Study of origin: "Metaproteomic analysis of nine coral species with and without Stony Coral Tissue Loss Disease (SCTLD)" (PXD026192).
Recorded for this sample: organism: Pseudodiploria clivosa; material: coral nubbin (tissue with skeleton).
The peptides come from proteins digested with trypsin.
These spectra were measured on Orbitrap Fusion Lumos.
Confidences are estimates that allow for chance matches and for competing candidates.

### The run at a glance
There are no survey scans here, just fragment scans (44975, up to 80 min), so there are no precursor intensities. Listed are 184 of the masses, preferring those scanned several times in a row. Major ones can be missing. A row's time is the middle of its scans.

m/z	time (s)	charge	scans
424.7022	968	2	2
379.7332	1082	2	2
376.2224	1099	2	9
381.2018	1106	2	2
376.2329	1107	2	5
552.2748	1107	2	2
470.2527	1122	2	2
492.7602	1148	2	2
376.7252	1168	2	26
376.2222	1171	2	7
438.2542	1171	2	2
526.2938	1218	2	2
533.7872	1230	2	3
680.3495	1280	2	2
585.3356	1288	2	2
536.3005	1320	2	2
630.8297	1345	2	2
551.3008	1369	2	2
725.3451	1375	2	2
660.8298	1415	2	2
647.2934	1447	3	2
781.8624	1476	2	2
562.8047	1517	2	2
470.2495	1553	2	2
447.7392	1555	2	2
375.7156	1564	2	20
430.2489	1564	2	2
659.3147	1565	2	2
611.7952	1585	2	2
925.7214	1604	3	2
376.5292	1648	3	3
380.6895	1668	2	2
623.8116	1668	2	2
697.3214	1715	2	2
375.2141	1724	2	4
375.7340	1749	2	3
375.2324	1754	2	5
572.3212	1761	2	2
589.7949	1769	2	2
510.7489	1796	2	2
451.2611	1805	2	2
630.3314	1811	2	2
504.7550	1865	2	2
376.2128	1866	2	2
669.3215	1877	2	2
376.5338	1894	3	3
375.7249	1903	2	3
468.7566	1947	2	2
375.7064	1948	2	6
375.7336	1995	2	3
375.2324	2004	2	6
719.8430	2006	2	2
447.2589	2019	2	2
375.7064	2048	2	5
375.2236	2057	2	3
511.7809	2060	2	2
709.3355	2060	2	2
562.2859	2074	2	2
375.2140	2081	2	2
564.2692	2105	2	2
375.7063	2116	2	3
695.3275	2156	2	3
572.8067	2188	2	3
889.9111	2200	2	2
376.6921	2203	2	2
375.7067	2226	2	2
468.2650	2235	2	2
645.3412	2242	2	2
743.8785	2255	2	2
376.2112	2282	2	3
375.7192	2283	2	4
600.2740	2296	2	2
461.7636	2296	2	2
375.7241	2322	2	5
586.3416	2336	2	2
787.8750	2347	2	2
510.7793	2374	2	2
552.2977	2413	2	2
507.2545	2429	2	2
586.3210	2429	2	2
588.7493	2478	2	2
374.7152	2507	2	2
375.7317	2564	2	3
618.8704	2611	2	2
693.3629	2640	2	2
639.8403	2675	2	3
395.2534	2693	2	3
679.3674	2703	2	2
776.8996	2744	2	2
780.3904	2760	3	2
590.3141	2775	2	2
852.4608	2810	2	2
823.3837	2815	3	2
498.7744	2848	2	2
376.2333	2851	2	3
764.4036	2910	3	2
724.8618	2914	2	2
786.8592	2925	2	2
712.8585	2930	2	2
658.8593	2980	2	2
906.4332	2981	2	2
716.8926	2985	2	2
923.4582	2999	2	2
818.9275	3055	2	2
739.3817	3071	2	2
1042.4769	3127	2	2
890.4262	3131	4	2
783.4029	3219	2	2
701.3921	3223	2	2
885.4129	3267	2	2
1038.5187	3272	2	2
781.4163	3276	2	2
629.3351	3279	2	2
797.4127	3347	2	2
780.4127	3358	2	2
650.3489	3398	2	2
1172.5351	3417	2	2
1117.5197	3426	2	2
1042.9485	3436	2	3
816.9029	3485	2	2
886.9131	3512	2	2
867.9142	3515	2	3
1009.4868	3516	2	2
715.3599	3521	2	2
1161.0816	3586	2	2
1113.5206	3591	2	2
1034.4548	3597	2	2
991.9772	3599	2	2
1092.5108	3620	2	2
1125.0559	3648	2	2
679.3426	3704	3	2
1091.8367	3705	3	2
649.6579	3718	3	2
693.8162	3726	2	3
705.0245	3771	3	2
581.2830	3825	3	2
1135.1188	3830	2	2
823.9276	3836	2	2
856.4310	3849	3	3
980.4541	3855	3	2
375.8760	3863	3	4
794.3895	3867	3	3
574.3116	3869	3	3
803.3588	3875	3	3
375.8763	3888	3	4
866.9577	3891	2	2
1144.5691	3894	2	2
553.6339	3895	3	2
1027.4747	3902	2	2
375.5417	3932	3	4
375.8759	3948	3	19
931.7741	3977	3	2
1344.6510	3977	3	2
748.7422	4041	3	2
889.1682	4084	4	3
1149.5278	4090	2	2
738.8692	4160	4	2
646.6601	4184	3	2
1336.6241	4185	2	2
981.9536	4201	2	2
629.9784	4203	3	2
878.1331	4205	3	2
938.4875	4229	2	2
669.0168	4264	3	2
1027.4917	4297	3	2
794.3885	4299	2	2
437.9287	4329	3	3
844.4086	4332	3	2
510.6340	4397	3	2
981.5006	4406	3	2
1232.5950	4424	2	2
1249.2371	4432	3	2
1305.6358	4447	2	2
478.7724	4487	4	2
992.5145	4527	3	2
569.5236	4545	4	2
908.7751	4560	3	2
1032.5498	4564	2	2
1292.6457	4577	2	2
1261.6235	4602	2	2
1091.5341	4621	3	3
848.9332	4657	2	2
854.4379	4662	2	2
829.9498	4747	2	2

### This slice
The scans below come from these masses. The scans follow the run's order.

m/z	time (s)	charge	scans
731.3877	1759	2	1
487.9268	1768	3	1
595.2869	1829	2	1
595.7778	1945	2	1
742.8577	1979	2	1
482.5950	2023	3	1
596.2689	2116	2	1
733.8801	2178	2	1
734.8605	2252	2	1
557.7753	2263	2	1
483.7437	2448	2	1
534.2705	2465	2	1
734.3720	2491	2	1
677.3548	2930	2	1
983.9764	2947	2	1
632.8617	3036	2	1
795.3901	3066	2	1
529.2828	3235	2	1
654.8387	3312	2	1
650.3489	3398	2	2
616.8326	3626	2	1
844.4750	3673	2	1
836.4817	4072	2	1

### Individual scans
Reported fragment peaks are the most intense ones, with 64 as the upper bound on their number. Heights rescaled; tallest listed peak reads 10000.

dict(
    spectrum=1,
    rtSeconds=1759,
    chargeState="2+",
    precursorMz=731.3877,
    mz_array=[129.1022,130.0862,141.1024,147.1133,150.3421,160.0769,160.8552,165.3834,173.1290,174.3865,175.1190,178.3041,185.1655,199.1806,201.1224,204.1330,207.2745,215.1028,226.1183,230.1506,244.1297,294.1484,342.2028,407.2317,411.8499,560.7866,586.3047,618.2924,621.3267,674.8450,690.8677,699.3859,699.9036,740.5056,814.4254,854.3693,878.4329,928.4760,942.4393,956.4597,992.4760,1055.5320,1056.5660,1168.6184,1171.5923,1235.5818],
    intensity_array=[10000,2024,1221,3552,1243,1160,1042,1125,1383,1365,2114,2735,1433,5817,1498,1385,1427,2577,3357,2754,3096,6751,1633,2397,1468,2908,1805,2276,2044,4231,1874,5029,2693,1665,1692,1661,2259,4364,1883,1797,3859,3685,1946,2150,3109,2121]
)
Likeliest peptide: ILDKNEQDVLM(ox)K
Chance of being right: 0.99
Peak labels: 129.1022 y1-H2O, 130.0862 y1-NH3, 147.1133 y1, 199.1806 a2, 215.1028 internal-DV, 230.1506 y2-CH4SO, 244.1297 internal-DK, 294.1484 y2, 342.2028 b3, 407.2317 y3, 560.7866 y9²⁺, 586.3047 y10-CH4SO²⁺, 618.2924 y10²⁺, 621.3267 y5, 674.8450 y11²⁺, 699.3859 parent-CH4SO²⁺, 814.4254 y7-CH4SO, 878.4329 y7, 928.4760 a8, 956.4597 b8, 992.4760 y8, 1055.5320 b9, 1056.5660 y9-CH4SO, 1168.6184 b10, 1171.5923 y10-CH4SO, 1235.5818 y10

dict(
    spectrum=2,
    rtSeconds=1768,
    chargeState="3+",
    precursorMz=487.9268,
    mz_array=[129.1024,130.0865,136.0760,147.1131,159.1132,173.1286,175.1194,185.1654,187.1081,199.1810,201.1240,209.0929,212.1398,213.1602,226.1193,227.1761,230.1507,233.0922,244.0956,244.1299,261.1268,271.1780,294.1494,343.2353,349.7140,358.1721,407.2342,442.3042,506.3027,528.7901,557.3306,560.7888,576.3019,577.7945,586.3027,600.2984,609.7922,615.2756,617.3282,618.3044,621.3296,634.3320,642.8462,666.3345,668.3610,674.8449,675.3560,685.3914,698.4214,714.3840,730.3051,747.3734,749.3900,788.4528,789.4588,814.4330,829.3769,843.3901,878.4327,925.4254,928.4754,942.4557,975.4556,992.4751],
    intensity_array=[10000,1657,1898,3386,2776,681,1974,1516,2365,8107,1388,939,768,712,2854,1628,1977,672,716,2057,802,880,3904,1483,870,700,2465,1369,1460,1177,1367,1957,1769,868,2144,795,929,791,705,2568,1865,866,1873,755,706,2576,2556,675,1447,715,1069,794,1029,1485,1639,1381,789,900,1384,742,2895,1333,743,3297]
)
Same neutral mass as scan 1, in a different charge state and at about the same time. Recurring here: scan 1's y2, y3, y5, y7, y8, y9²⁺, y10²⁺ and y11²⁺.
Likeliest peptide: ILDKNEQDVLM(ox)K
Chance of being right: 0.99
Peak labels: 129.1024 y1-H2O, 130.0865 y1-NH3, 147.1131 y1, 199.1810 a2, 227.1761 b2, 230.1507 y2-CH4SO, 294.1494 y2, 343.2353 y3-CH4SO, 358.1721 internal-DKN, 407.2342 y3, 442.3042 y4-CH4SO, 506.3027 y4, 528.7901 y9-CH4SO²⁺, 557.3306 y5-CH4SO, 560.7888 y9²⁺, 576.3019 b10-NH3²⁺, 586.3027 y10-CH4SO²⁺, 609.7922 y10-NH3²⁺, 618.3044 y10²⁺, 621.3296 y5, 642.8462 y11-CH4SO²⁺, 666.3345 y11-NH3²⁺, 674.8449 y11²⁺, 685.3914 y6-CH4SO, 749.3900 y6, 814.4330 y7-CH4SO, 878.4327 y7, 928.4754 y8-CH4SO, 975.4556 y8-NH3, 992.4751 y8

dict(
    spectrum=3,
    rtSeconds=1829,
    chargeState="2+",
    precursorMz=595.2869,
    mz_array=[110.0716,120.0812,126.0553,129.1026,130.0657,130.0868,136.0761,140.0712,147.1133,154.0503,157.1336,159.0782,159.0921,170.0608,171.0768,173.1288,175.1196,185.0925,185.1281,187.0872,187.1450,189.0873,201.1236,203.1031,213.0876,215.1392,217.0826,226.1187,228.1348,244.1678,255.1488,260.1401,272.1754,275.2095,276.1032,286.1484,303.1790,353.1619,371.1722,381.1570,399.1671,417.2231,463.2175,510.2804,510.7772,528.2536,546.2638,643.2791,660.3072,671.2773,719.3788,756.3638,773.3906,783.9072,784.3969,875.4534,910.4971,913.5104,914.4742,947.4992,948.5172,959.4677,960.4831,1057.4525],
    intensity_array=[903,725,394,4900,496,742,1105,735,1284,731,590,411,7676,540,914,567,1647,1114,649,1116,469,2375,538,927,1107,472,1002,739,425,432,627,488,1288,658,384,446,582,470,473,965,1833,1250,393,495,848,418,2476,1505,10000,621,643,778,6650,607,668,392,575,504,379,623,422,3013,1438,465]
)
Likeliest peptide: ETWLNENQR
Chance of being right: 0.99
Peak labels: 159.0921 W immonium, 175.1196 y1, 203.1031 a2, 213.0876 b2-H2O, 228.1348 internal-LN, 286.1484 y2-NH3, 303.1790 y2, 399.1671 b3-H2O, 417.2231 y3, 528.2536 y4-H2O, 546.2638 y4, 643.2791 y5-NH3, 660.3072 y5, 756.3638 y6-NH3, 773.3906 y6, 959.4677 y7

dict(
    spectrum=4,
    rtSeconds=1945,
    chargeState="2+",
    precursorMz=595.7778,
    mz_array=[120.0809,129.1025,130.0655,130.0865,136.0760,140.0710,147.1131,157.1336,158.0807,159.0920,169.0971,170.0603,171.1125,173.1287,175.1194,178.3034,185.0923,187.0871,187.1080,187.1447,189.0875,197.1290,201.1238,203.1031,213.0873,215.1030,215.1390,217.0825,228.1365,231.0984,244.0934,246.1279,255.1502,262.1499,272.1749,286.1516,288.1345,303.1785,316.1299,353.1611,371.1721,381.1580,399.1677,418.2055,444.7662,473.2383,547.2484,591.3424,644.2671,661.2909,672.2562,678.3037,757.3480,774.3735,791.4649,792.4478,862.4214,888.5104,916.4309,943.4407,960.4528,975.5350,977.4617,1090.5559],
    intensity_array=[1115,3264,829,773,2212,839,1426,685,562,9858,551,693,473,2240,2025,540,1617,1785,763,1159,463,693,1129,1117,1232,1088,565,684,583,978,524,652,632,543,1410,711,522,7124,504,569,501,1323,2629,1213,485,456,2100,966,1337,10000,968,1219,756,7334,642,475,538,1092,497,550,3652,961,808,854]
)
Relative to scan 3, this peptide measures about 0.98 Da heavier. Recurring here: scan 3's y1 and y2. Moved by the same mass: scan 3's y3 to 418.2055, y4 to 547.2484, y5 to 661.2909, y6 to 774.3735, y7 to 960.4528.
Likeliest peptide: ETWLNEN(deam)QR
Chance of being right: 0.99
Peak labels: 159.0920 W immonium, 175.1194 y1, 203.1031 a2, 213.0873 b2-H2O, 228.1365 internal-LN, 231.0984 b2, 244.0934 internal-NE, 286.1516 y2-NH3, 288.1345 internal-TW, 303.1785 y2, 399.1677 b3-H2O, 418.2055 y3, 547.2484 y4, 644.2671 y5-NH3, 661.2909 y5, 757.3480 y6-NH3, 774.3735 y6, 960.4528 y7

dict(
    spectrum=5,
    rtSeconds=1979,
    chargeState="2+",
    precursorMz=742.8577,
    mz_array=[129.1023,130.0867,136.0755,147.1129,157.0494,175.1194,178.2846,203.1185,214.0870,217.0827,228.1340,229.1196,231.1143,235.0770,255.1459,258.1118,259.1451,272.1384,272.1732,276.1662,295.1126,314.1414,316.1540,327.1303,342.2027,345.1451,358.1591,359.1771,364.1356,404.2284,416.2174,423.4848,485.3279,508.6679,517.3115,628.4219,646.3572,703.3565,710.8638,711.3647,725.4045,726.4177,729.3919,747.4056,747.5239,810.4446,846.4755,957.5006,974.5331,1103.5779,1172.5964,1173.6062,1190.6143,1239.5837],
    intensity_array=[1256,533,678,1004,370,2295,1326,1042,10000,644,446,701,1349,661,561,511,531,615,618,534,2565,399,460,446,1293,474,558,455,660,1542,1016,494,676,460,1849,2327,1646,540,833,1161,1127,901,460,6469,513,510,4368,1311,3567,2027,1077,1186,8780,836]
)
Likeliest peptide: FM(ox)SEQVTEIQTR
Chance of being right: 0.99
Peak labels: 175.1194 y1, 217.0827 internal-SE, 228.1340 internal-QV, 231.1143 b2-CH4SO, 235.0770 internal-M(ox)S, 258.1118 internal-EQ, 259.1451 y2-NH3, 276.1662 y2, 295.1126 b2, 327.1303 internal-SEQ-H2O, 345.1451 internal-SEQ, 364.1356 b3-H2O, 404.2284 y3, 517.3115 y4, 646.3572 y5, 710.8638 parent-CH4SO²⁺, 711.3647 parent-CH4SO²⁺+i, 729.3919 y6-H2O, 747.4056 y6, 846.4755 y7, 957.5006 y8-NH3, 974.5331 y8, 1103.5779 y9, 1172.5964 y10-H2O, 1173.6062 y10-H2O+i, 1190.6143 y10

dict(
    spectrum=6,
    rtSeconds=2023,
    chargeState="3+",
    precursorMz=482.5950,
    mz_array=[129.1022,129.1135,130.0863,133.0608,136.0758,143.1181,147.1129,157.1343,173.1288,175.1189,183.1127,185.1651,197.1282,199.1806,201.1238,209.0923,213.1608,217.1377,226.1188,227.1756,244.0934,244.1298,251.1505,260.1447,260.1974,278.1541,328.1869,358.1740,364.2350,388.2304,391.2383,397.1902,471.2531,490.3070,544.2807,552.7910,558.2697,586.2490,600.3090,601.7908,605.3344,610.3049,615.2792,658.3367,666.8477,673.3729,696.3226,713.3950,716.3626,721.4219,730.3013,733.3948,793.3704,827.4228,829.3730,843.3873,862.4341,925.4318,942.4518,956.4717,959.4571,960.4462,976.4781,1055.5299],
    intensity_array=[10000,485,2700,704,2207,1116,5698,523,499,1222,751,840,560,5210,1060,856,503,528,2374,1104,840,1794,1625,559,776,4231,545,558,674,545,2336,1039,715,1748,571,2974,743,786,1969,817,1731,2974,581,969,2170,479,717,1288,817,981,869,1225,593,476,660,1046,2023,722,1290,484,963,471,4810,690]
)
Compared with scan 2, the neutral mass is about 16.00 Da lighter. The peaks in common include that scan's b2 and y1. Moved by the same mass: scan 2's y2 to 278.1541, y3 to 391.2383, y4 to 490.3070, y5 to 605.3344, y6 to 733.3948.
Likeliest peptide: ILDKNEQDVLMK
Chance of being right: 0.99
Peak labels: 129.1022 y1-H2O, 130.0863 y1-NH3, 147.1129 y1, 185.1651 internal-VL-CO, 199.1806 a2, 213.1608 internal-VL, 227.1756 b2, 244.0934 internal-NE, 244.1298 internal-DK, 260.1447 y2-H2O, 278.1541 y2, 328.1869 internal-DVL, 358.1740 internal-DKN, 391.2383 y3, 490.3070 y4, 544.2807 y9-NH3²⁺, 552.7910 y9²⁺, 601.7908 y10-NH3²⁺, 605.3344 y5, 610.3049 y10²⁺, 658.3367 y11-NH3²⁺, 666.8477 y11²⁺, 716.3626 y6-NH3, 733.3948 y6, 862.4341 y7, 956.4717 b8, 959.4571 y8-NH3, 976.4781 y8, 1055.5299 b9

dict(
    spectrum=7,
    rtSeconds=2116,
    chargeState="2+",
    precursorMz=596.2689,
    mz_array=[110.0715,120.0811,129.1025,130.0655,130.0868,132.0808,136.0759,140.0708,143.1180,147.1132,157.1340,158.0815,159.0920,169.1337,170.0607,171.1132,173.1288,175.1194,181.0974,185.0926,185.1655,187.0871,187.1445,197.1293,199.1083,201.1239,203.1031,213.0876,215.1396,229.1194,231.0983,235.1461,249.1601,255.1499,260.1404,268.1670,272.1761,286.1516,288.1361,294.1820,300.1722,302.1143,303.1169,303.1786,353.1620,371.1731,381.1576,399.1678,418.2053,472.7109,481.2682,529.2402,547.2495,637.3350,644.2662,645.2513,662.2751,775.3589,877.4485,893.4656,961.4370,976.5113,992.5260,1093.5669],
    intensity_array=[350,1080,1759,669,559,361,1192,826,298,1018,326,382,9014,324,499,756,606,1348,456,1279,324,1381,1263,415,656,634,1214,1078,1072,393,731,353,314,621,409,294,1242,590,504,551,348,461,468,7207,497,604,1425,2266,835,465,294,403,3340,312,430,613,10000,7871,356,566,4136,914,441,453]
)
Compared with scan 4, this peptide measures about 0.98 Da heavier. The peaks in common include scan 4's b2, y1, y2, y3 and y4. Moved by the same mass: that scan's y5 to 662.2751, y6 to 775.3589, y7 to 961.4370.
Likeliest peptide: ETWLN(deam)EN(deam)QR
Chance of being right: 0.99
Peak labels: 159.0920 W immonium, 175.1194 y1, 201.1239 internal-LN(deam)-CO, 203.1031 a2, 213.0876 b2-H2O, 229.1194 internal-LN(deam), 231.0983 b2, 260.1404 internal-TW-CO, 272.1761 internal-WL-CO, 286.1516 y2-NH3, 288.1361 internal-TW, 300.1722 internal-WL, 303.1786 y2, 399.1678 b3-H2O, 418.2053 y3, 472.7109 y7-NH3²⁺, 529.2402 y4-H2O, 547.2495 y4, 644.2662 y5-H2O, 645.2513 y5-NH3, 662.2751 y5, 775.3589 y6, 961.4370 y7

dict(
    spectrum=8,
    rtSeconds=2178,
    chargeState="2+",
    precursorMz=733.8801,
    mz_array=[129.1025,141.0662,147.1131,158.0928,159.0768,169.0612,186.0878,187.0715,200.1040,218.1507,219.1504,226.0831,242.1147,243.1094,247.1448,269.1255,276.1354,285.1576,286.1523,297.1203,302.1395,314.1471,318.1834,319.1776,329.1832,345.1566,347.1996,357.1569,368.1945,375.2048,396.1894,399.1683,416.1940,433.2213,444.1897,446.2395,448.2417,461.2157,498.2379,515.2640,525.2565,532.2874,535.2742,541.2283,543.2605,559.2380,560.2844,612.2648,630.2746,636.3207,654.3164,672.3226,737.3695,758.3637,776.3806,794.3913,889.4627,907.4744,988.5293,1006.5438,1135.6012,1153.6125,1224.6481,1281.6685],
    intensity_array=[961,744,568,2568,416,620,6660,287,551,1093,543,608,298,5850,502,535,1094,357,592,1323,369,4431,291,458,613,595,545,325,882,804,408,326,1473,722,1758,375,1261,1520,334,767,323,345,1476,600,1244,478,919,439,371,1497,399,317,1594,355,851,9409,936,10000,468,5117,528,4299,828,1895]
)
Likeliest peptide: NAGAFVIGTTSTEAK
Chance of being right: 0.99
Peak labels: 129.1025 y1-H2O, 141.0662 internal-GT-H2O, 147.1131 y1, 158.0928 a2, 159.0768 internal-GT, 169.0612 b2-NH3, 186.0878 b2, 200.1040 internal-AGA, 218.1507 y2, 219.1504 internal-FV-CO, 226.0831 b3-NH3, 243.1094 b3, 247.1448 internal-FV, 276.1354 internal-GAF, 286.1523 a4, 297.1203 b4-NH3, 314.1471 b4, 318.1834 internal-AFV, 329.1832 y3-H2O, 375.2048 internal-GAFV, 433.2213 a5, 444.1897 b5-NH3, 448.2417 y4, 461.2157 b5, 532.2874 a6, 535.2742 y5, 543.2605 b6-NH3, 560.2844 b6, 636.3207 y6, 737.3695 y7, 776.3806 y8-H2O, 794.3913 y8, 889.4627 y9-H2O, 907.4744 y9, 988.5293 y10-H2O, 1006.5438 y10, 1135.6012 y11-H2O, 1153.6125 y11, 1224.6481 y12, 1281.6685 y13

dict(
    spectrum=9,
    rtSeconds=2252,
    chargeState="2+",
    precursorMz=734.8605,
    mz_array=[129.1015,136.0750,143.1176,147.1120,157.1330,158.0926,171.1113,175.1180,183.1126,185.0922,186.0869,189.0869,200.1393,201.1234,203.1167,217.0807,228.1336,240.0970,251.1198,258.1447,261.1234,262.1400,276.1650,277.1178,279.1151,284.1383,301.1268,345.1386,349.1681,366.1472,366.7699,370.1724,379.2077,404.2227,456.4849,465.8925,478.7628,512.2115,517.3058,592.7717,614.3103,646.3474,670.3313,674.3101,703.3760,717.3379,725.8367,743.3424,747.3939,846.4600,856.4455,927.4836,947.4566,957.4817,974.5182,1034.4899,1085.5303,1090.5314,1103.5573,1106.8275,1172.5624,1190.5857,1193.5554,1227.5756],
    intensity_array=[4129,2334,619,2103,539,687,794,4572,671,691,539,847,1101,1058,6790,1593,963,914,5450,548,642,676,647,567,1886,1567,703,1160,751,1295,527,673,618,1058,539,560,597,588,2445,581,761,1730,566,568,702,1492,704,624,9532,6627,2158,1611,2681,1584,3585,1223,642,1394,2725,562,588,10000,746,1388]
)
Compared with scan 5, this peptide measures about 15.99 Da lighter. The peaks in common include scan 5's y2, y3, y4, y5, y6, y7, y8 and y9. Shifted by that mass: that scan's b2 to 279.1151.
Likeliest peptide: FMSEQVTEIQTR
Chance of being right: 0.99
Peak labels: 158.0926 y1-NH3, 175.1180 y1, 183.1126 internal-VT-H2O, 189.0869 internal-SE-CO, 200.1393 internal-QV-CO, 201.1234 internal-VT, 217.0807 internal-SE, 228.1336 internal-QV, 251.1198 a2, 276.1650 y2, 279.1151 b2, 345.1386 internal-SEQ, 366.1472 b3, 404.2227 y3, 478.7628 y8-H2O²⁺, 517.3058 y4, 646.3474 y5, 747.3939 y6, 846.4600 y7, 957.4817 y8-NH3, 974.5182 y8, 1103.5573 y9, 1190.5857 y10, 1193.5554 b10

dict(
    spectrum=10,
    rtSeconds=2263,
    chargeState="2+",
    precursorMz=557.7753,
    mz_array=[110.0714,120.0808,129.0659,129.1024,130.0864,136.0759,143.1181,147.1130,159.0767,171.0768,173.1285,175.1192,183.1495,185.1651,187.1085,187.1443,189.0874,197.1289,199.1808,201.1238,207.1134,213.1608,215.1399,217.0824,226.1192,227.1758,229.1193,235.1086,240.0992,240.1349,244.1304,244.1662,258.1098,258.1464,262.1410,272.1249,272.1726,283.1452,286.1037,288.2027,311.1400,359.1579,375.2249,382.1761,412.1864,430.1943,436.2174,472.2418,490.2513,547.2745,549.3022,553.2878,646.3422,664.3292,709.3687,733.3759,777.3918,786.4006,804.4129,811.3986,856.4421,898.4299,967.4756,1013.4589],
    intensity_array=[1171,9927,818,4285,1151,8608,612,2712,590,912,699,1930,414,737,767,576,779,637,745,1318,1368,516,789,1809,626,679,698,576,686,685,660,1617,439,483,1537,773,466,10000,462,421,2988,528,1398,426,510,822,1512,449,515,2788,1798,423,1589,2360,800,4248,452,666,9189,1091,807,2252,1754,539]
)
Likeliest peptide: FYASVGDIDK
Chance of being right: 0.99
Peak labels: 120.0808 F immonium, 129.1024 y1-H2O, 130.0864 y1-NH3, 136.0759 Y immonium, 147.1130 y1, 159.0767 internal-AS, 187.1085 internal-SV, 201.1238 internal-DI-CO, 207.1134 internal-YA-CO, 229.1193 internal-DI, 235.1086 internal-YA, 240.1349 internal-ASV-H2O, 244.1304 y2-H2O, 258.1464 internal-ASV, 262.1410 y2, 272.1249 internal-VGD, 283.1452 a2, 311.1400 b2, 359.1579 internal-SVGD, 375.2249 y3, 382.1761 b3, 472.2418 y4-H2O, 490.2513 y4, 547.2745 y5, 646.3422 y6, 733.3759 y7, 786.4006 y8-H2O, 804.4129 y8, 967.4756 y9

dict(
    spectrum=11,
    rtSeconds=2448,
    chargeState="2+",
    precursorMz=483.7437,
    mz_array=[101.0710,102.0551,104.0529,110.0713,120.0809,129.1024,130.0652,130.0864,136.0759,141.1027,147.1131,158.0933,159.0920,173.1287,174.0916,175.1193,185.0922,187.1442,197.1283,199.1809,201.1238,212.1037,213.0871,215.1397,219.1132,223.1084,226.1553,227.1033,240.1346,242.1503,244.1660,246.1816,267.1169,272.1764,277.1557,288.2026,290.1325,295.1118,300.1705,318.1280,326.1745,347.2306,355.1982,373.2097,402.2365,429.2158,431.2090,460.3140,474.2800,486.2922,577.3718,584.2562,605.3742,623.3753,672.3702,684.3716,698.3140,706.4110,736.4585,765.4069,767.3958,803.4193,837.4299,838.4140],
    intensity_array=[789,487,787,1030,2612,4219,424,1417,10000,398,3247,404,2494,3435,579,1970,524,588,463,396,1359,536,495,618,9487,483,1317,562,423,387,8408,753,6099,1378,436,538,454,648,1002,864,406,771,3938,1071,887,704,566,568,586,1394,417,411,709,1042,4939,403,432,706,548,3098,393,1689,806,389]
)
Likeliest peptide: YMWIEPK
Chance of being right: 0.99
Peak labels: 102.0551 E immonium, 104.0529 M immonium, 129.1024 y1-H2O, 130.0864 y1-NH3, 136.0759 Y immonium, 147.1131 y1, 159.0920 W immonium, 226.1553 y2-H2O, 227.1033 internal-EP, 244.1660 y2, 267.1169 a2, 272.1764 internal-WI-CO, 290.1325 internal-MW-CO, 295.1118 b2, 300.1705 internal-WI, 318.1280 internal-MW, 355.1982 y3-H2O, 373.2097 y3, 429.2158 internal-WIE, 431.2090 internal-MWI, 486.2922 y4, 672.3702 y5, 803.4193 y6

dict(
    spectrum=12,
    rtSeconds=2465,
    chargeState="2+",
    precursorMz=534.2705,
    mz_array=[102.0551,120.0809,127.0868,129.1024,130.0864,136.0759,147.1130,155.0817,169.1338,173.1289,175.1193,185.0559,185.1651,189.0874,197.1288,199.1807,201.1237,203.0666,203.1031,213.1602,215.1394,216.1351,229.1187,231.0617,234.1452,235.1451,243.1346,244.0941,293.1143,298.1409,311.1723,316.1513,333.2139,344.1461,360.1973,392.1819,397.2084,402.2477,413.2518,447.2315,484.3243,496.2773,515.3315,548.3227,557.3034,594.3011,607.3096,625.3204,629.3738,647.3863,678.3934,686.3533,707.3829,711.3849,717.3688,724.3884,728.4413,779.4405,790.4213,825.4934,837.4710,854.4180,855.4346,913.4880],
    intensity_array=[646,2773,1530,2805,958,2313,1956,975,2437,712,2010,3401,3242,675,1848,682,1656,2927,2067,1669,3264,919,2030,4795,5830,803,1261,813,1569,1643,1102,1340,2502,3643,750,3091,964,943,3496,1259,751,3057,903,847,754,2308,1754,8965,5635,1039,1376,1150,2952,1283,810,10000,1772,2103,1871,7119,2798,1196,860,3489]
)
Likeliest peptide: unassigned

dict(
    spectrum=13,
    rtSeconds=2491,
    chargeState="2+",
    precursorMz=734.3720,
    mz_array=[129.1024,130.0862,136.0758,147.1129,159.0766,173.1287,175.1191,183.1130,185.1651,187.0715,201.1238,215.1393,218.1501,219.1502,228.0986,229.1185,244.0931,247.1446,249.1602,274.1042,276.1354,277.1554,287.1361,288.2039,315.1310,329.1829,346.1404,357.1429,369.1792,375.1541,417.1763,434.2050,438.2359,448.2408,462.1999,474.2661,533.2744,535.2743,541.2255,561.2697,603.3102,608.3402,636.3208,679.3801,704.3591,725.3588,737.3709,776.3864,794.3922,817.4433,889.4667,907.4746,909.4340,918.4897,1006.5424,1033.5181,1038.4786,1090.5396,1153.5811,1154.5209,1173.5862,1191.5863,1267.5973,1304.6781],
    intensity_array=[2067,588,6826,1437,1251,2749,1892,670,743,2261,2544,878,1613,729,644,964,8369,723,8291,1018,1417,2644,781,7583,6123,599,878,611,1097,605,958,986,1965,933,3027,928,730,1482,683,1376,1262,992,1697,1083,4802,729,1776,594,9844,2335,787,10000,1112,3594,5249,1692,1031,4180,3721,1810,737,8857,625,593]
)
Against scan 8, this peptide measures about 0.98 Da heavier. Shared peaks include that scan's y2, y4, y5, y6, y7, y8, y9 and y10. Shifted by that mass: that scan's b2 to 187.0715, b3 to 244.0931, b4 to 315.1310, b5 to 462.1999, b6 to 561.2697.
Likeliest peptide: N(deam)AGAFVIGTTSTEAK
Chance of being right: 0.99
Peak labels: 129.1024 y1-H2O, 130.0862 y1-NH3, 147.1129 y1, 159.0766 a2, 187.0715 b2, 201.1238 y2-NH3, 218.1501 y2, 219.1502 internal-FV-CO, 244.0931 b3, 247.1446 internal-FV, 276.1354 internal-GAF, 287.1361 a4, 315.1310 b4, 329.1829 y3-H2O, 434.2050 a5, 448.2408 y4, 462.1999 b5, 533.2744 a6, 535.2743 y5, 561.2697 b6, 636.3208 y6, 725.3588 parent-H2O²⁺, 737.3709 y7, 776.3864 y8-H2O, 794.3922 y8, 889.4667 y9-H2O, 907.4746 y9, 1006.5424 y10

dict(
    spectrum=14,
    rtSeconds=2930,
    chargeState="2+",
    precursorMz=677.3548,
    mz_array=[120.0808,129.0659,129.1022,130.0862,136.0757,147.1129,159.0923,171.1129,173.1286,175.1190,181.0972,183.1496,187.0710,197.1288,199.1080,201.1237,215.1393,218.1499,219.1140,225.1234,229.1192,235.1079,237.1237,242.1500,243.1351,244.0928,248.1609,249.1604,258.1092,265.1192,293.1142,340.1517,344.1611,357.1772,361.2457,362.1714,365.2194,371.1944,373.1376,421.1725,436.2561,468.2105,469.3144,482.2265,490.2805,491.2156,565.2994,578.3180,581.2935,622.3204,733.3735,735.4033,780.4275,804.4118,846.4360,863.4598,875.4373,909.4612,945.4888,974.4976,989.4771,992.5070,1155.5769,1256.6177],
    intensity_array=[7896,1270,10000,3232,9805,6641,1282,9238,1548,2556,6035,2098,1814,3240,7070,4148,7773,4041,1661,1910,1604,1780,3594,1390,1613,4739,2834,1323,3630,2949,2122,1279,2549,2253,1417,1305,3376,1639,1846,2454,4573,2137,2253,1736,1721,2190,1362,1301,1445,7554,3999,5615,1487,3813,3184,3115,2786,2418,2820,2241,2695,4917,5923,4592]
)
Likeliest peptide: PTYEKLGEAFAK
Chance of being right: 0.99
Peak labels: 120.0808 F immonium, 129.1022 y1-H2O, 130.0862 y1-NH3, 136.0757 Y immonium, 147.1129 y1, 171.1129 a2, 181.0972 b2-H2O, 187.0710 internal-GE, 199.1080 b2, 201.1237 y2-NH3, 218.1499 y2, 219.1140 internal-AF, 237.1237 internal-TY-CO, 258.1092 internal-GEA, 265.1192 internal-TY, 293.1142 internal-YE, 344.1611 b3-H2O, 362.1714 b3, 365.2194 y3, 371.1944 internal-LGEA, 436.2561 y4, 491.2156 b4, 565.2994 y5, 622.3204 y6, 735.4033 y7

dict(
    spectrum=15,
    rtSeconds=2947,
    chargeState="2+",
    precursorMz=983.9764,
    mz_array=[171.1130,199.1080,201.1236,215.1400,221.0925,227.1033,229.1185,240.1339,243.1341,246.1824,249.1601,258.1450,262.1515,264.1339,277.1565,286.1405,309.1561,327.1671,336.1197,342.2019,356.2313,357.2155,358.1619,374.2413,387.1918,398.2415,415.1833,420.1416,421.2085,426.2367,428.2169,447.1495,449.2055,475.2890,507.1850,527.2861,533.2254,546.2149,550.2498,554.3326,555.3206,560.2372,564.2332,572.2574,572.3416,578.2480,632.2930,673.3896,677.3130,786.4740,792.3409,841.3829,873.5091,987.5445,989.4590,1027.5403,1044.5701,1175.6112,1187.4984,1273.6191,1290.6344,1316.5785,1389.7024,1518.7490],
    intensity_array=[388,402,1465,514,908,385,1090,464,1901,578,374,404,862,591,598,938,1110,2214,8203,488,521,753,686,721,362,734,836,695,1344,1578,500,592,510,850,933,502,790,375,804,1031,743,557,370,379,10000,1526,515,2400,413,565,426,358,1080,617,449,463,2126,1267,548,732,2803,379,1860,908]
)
Likeliest peptide: YGDLEVN(deam)MGNTLTP(ox)AQVK
Chance of being right: 0.95
Peak labels: 221.0925 b2, 246.1824 y2, 286.1405 internal-GDL, 336.1197 b3, 342.2019 internal-LEV, 356.2313 y3-H2O, 357.2155 y3-NH3, 358.1619 internal-DLE, 374.2413 y3, 415.1833 internal-GDLE, 421.2085 a4, 449.2055 b4, 550.2498 a5, 560.2372 b5-H2O, 578.2480 b5, 677.3130 b6, 792.3409 b7, 873.5091 y8, 987.5445 y9, 1027.5403 y10-NH3, 1044.5701 y10, 1175.6112 y11, 1273.6191 y12-NH3, 1290.6344 y12, 1389.7024 y13, 1518.7490 y14

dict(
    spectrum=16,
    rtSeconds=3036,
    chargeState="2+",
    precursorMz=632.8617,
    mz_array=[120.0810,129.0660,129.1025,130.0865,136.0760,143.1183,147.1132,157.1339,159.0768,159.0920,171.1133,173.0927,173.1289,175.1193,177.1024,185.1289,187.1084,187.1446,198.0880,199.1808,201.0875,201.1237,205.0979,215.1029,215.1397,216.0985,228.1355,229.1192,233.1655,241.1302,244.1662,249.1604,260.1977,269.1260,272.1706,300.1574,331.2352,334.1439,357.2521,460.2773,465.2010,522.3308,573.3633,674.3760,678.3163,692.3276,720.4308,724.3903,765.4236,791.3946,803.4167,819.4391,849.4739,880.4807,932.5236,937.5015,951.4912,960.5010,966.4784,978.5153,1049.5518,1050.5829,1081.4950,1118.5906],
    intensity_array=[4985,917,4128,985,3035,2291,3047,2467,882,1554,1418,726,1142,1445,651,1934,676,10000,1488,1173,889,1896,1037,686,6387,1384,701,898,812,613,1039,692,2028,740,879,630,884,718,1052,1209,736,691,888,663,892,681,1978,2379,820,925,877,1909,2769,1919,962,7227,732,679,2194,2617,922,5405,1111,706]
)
Likeliest peptide: TLLGGVSDYVIK
Chance of being right: 0.99
Peak labels: 129.1025 y1-H2O, 130.0865 y1-NH3, 136.0760 Y immonium, 147.1132 y1, 187.1446 a2, 215.1397 b2, 228.1355 internal-LGG, 260.1977 y2, 465.2010 internal-VSDY, 522.3308 y4, 724.3903 y6, 880.4807 y8, 937.5015 y9, 1050.5829 y10

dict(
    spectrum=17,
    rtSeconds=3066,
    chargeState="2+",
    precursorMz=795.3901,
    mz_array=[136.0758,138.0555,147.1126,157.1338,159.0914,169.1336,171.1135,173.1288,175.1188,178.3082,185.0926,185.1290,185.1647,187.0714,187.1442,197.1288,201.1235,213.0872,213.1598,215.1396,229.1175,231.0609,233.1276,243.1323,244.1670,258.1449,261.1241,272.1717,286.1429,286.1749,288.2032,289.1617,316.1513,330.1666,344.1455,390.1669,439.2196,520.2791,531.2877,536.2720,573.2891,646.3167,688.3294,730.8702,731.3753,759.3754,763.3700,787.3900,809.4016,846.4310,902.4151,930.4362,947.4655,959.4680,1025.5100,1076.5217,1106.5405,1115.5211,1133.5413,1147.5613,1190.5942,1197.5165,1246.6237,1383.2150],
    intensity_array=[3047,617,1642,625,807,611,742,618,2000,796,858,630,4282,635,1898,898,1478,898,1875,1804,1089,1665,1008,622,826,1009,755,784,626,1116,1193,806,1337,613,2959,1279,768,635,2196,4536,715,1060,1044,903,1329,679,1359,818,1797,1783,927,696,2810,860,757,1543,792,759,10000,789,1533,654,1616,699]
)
Likeliest peptide: DDLIGETTVDLENR
Chance of being right: 0.99
Peak labels: 175.1188 y1, 231.0609 b2, 289.1617 y2, 316.1513 a3, 344.1455 b3, 439.2196 b4-H2O, 531.2877 y4, 646.3167 y5, 846.4310 y7, 1076.5217 y9, 1133.5413 y10, 1246.6237 y11

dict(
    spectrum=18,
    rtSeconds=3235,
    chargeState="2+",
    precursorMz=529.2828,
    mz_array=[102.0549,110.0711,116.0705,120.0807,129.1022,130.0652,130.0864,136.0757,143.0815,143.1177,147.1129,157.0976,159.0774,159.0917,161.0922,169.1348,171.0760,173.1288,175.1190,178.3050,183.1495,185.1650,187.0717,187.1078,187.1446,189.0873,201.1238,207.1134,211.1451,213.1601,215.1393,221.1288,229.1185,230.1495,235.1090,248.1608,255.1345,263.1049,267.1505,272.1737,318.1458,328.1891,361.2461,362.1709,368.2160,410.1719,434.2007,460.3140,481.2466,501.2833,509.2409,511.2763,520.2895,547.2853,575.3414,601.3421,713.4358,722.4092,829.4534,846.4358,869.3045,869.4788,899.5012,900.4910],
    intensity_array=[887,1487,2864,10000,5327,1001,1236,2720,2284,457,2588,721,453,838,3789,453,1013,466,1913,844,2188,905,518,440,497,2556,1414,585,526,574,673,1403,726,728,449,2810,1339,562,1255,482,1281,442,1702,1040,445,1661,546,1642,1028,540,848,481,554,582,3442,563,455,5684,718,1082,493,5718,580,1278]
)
Likeliest peptide: STFFN(deam)VLTK
Chance of being right: 0.99
Peak labels: 120.0807 F immonium, 129.1022 y1-H2O, 130.0864 y1-NH3, 147.1129 y1, 161.0922 a2, 171.0760 b2-H2O, 185.1650 internal-VL-CO, 187.1446 internal-LT-CO, 189.0873 b2, 213.1601 internal-VL, 215.1393 internal-LT, 230.1495 y2-H2O, 235.1090 internal-FN(deam)-CO, 248.1608 y2, 263.1049 internal-FN(deam), 318.1458 b3-H2O, 328.1891 internal-N(deam)VL, 361.2461 y3, 362.1709 internal-FN(deam)V, 410.1719 internal-FFN(deam), 460.3140 y4, 509.2409 internal-FFN(deam)V, 575.3414 y5, 722.4092 y6, 869.4788 y7

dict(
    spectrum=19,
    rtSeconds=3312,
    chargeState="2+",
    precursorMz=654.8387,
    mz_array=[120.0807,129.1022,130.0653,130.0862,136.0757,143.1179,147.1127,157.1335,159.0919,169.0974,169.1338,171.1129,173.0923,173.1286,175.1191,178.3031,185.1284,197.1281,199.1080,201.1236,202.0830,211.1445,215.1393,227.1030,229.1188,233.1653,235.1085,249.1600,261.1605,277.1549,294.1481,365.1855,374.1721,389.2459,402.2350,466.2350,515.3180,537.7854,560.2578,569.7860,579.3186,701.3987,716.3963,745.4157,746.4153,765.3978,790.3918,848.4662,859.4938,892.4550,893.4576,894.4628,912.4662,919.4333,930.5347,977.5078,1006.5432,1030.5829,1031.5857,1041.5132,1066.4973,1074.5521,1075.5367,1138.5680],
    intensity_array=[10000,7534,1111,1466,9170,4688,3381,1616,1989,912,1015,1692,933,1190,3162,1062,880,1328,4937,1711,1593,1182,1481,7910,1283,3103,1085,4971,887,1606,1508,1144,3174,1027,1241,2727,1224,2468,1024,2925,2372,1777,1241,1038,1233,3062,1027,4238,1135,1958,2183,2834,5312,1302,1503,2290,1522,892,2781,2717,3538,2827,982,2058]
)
Likeliest peptide: GIPEFWLTAM(ox)K
Chance of being right: 0.99
Peak labels: 120.0807 F immonium, 129.1022 y1-H2O, 130.0862 y1-NH3, 143.1179 a2, 147.1127 y1, 159.0919 W immonium, 171.1129 b2, 294.1481 y2, 365.1855 y3, 374.1721 internal-PEF, 402.2350 y4-CH4SO, 466.2350 y4, 515.3180 y5-CH4SO, 537.7854 y9-CH4SO²⁺, 569.7860 y9²⁺, 579.3186 y5, 701.3987 y6-CH4SO, 765.3978 y6, 848.4662 y7-CH4SO, 894.4628 y7-H2O, 912.4662 y7, 977.5078 y8-CH4SO, 1041.5132 y8, 1138.5680 y9

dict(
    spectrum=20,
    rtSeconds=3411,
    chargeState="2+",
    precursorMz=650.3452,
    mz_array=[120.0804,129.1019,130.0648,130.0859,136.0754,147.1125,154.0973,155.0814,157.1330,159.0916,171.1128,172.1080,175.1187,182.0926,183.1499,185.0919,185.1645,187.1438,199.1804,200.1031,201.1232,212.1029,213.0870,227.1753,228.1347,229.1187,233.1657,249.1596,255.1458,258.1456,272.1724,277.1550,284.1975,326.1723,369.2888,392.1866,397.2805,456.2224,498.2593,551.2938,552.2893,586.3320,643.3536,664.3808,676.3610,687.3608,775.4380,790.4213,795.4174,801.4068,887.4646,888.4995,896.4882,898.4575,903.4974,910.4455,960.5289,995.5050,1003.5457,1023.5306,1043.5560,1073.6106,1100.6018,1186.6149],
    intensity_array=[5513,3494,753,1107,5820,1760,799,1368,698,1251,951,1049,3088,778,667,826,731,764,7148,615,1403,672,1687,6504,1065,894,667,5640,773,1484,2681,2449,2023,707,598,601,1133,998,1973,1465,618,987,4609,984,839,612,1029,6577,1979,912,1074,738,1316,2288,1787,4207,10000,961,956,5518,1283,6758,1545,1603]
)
Likeliest peptide: IYLDMLNVYR
Chance of being right: 0.99
Peak labels: 136.0754 Y immonium, 175.1187 y1, 249.1596 a2, 277.1550 b2, 551.2938 y4, 664.3808 y5, 795.4174 y6, 910.4455 y7, 1023.5306 y8

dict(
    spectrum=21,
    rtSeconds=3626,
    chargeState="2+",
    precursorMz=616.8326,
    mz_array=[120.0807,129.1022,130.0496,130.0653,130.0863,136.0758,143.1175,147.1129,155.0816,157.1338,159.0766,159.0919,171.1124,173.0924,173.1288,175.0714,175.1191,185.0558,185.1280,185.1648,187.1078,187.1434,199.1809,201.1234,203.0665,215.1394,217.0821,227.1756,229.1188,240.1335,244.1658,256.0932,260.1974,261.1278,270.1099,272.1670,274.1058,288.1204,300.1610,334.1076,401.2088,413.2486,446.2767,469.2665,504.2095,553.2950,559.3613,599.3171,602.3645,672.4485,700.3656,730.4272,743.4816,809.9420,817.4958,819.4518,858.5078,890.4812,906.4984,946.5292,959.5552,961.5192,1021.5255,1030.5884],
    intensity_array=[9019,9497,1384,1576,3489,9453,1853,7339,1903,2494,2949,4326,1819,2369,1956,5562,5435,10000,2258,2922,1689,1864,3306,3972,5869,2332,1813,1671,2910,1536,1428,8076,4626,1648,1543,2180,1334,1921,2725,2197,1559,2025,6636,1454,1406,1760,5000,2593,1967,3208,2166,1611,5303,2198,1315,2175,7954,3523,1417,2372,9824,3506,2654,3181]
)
Likeliest peptide: N(deam)SATDALLWLK
Chance of being right: 0.98
Peak labels: 129.1022 y1-H2O, 130.0863 y1-NH3, 147.1129 y1, 155.0816 internal-AT-H2O, 157.1338 internal-AL-CO, 159.0766 internal-SA, 159.0919 W immonium, 173.0924 internal-AT, 175.0714 a2, 185.0558 b2-H2O, 185.1280 internal-AL, 199.1809 internal-LL-CO, 203.0665 b2, 217.0821 internal-TD, 227.1756 internal-LL, 256.0932 b3-H2O, 260.1974 y2, 270.1099 internal-ATD-H2O, 274.1058 b3, 288.1204 internal-ATD, 446.2767 y3, 559.3613 y4, 672.4485 y5, 743.4816 y6, 858.5078 y7, 959.5552 y8, 1030.5884 y9

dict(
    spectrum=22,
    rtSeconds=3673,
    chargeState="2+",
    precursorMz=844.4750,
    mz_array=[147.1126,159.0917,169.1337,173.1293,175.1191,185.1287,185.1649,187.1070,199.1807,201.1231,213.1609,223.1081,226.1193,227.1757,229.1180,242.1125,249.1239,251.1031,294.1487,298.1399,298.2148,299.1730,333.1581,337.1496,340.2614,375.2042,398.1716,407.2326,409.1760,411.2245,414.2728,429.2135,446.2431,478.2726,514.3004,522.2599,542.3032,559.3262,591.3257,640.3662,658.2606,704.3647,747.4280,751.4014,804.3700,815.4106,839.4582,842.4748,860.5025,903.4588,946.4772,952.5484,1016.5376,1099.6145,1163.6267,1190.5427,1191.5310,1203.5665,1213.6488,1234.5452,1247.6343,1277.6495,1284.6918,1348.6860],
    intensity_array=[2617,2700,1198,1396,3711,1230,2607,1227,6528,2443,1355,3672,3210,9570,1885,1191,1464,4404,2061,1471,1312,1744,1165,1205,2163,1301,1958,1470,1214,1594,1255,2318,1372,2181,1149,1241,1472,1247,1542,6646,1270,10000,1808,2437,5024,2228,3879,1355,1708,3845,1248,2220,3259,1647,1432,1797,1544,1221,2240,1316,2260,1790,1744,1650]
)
Likeliest peptide: ILLANFLAQPEALM(ox)K
Chance of being right: 0.99
Peak labels: 147.1126 y1, 199.1807 a2, 227.1757 b2, 294.1487 y2, 298.1399 internal-PEA, 298.2148 internal-LLA, 299.1730 internal-LAN, 333.1581 internal-ANF, 340.2614 b3, 375.2042 internal-NFL, 407.2326 y3, 411.2245 internal-PEAL, 414.2728 y4-CH4SO, 446.2431 internal-LANF, 478.2726 y4, 640.3662 y6-CH4SO, 704.3647 y6, 815.4106 y7-NH3, 839.4582 y8-CH4SO, 903.4588 y8, 952.5484 y9-CH4SO, 1016.5376 y9, 1099.6145 y10-CH4SO, 1163.6267 y10, 1277.6495 y11, 1284.6918 y12-CH4SO, 1348.6860 y12

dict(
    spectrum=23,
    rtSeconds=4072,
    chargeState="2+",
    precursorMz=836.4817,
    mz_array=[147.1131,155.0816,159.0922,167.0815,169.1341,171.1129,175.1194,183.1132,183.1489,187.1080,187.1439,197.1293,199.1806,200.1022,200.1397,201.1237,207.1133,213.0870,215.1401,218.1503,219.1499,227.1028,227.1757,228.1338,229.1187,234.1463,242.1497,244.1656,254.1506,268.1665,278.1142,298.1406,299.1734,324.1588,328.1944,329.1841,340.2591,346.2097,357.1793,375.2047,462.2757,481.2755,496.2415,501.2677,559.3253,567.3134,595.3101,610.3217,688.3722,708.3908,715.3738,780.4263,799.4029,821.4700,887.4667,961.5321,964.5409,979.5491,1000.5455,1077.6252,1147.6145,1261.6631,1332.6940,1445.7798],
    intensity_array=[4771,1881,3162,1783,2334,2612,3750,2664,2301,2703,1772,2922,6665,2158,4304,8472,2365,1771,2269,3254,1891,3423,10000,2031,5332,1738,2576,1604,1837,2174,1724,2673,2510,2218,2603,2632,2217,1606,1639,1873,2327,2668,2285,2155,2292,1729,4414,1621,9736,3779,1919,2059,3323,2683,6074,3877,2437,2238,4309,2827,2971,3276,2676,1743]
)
Relative to scan 22, the neutral mass is about 15.99 Da lighter. Shared peaks include scan 22's b2, b3 and y1. Shifted by that mass: that scan's y4 to 462.2757, y6 to 688.3722, y8 to 887.4667, y9 to 1000.5455, y10 to 1147.6145.
Likeliest peptide: ILLANFLAQPEALMK
Chance of being right: 0.99
Peak labels: 147.1131 y1, 199.1806 a2, 227.1757 b2, 298.1406 internal-PEA, 299.1734 internal-LAN, 340.2591 b3, 375.2047 internal-NFL, 462.2757 y4, 688.3722 y6, 799.4029 y7-NH3, 887.4667 y8, 1000.5455 y9, 1147.6145 y10, 1261.6631 y11, 1332.6940 y12, 1445.7798 y13

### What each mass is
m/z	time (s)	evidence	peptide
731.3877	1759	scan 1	ILDKNEQDVLM(ox)K
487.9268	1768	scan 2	ILDKNEQDVLM(ox)K
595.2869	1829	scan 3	ETWLNENQR
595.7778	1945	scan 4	ETWLNEN(deam)QR
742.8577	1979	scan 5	FM(ox)SEQVTEIQTR
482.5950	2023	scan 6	ILDKNEQDVLMK
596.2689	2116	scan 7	ETWLN(deam)EN(deam)QR
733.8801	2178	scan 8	NAGAFVIGTTSTEAK
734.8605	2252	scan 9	FMSEQVTEIQTR
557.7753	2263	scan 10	FYASVGDIDK
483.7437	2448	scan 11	YMWIEPK
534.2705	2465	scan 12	unknown
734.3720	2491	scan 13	N(deam)AGAFVIGTTSTEAK
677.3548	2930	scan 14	PTYEKLGEAFAK
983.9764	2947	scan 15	YGDLEVN(deam)MGNTLTP(ox)AQVK
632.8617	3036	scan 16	TLLGGVSDYVIK
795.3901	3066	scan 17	DDLIGETTVDLENR
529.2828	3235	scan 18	STFFN(deam)VLTK
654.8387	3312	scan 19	GIPEFWLTAM(ox)K
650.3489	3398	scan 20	IYLDMLNVYR
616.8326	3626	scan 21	N(deam)SATDALLWLK
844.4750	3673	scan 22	ILLANFLAQPEALM(ox)K
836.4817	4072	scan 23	ILLANFLAQPEALMK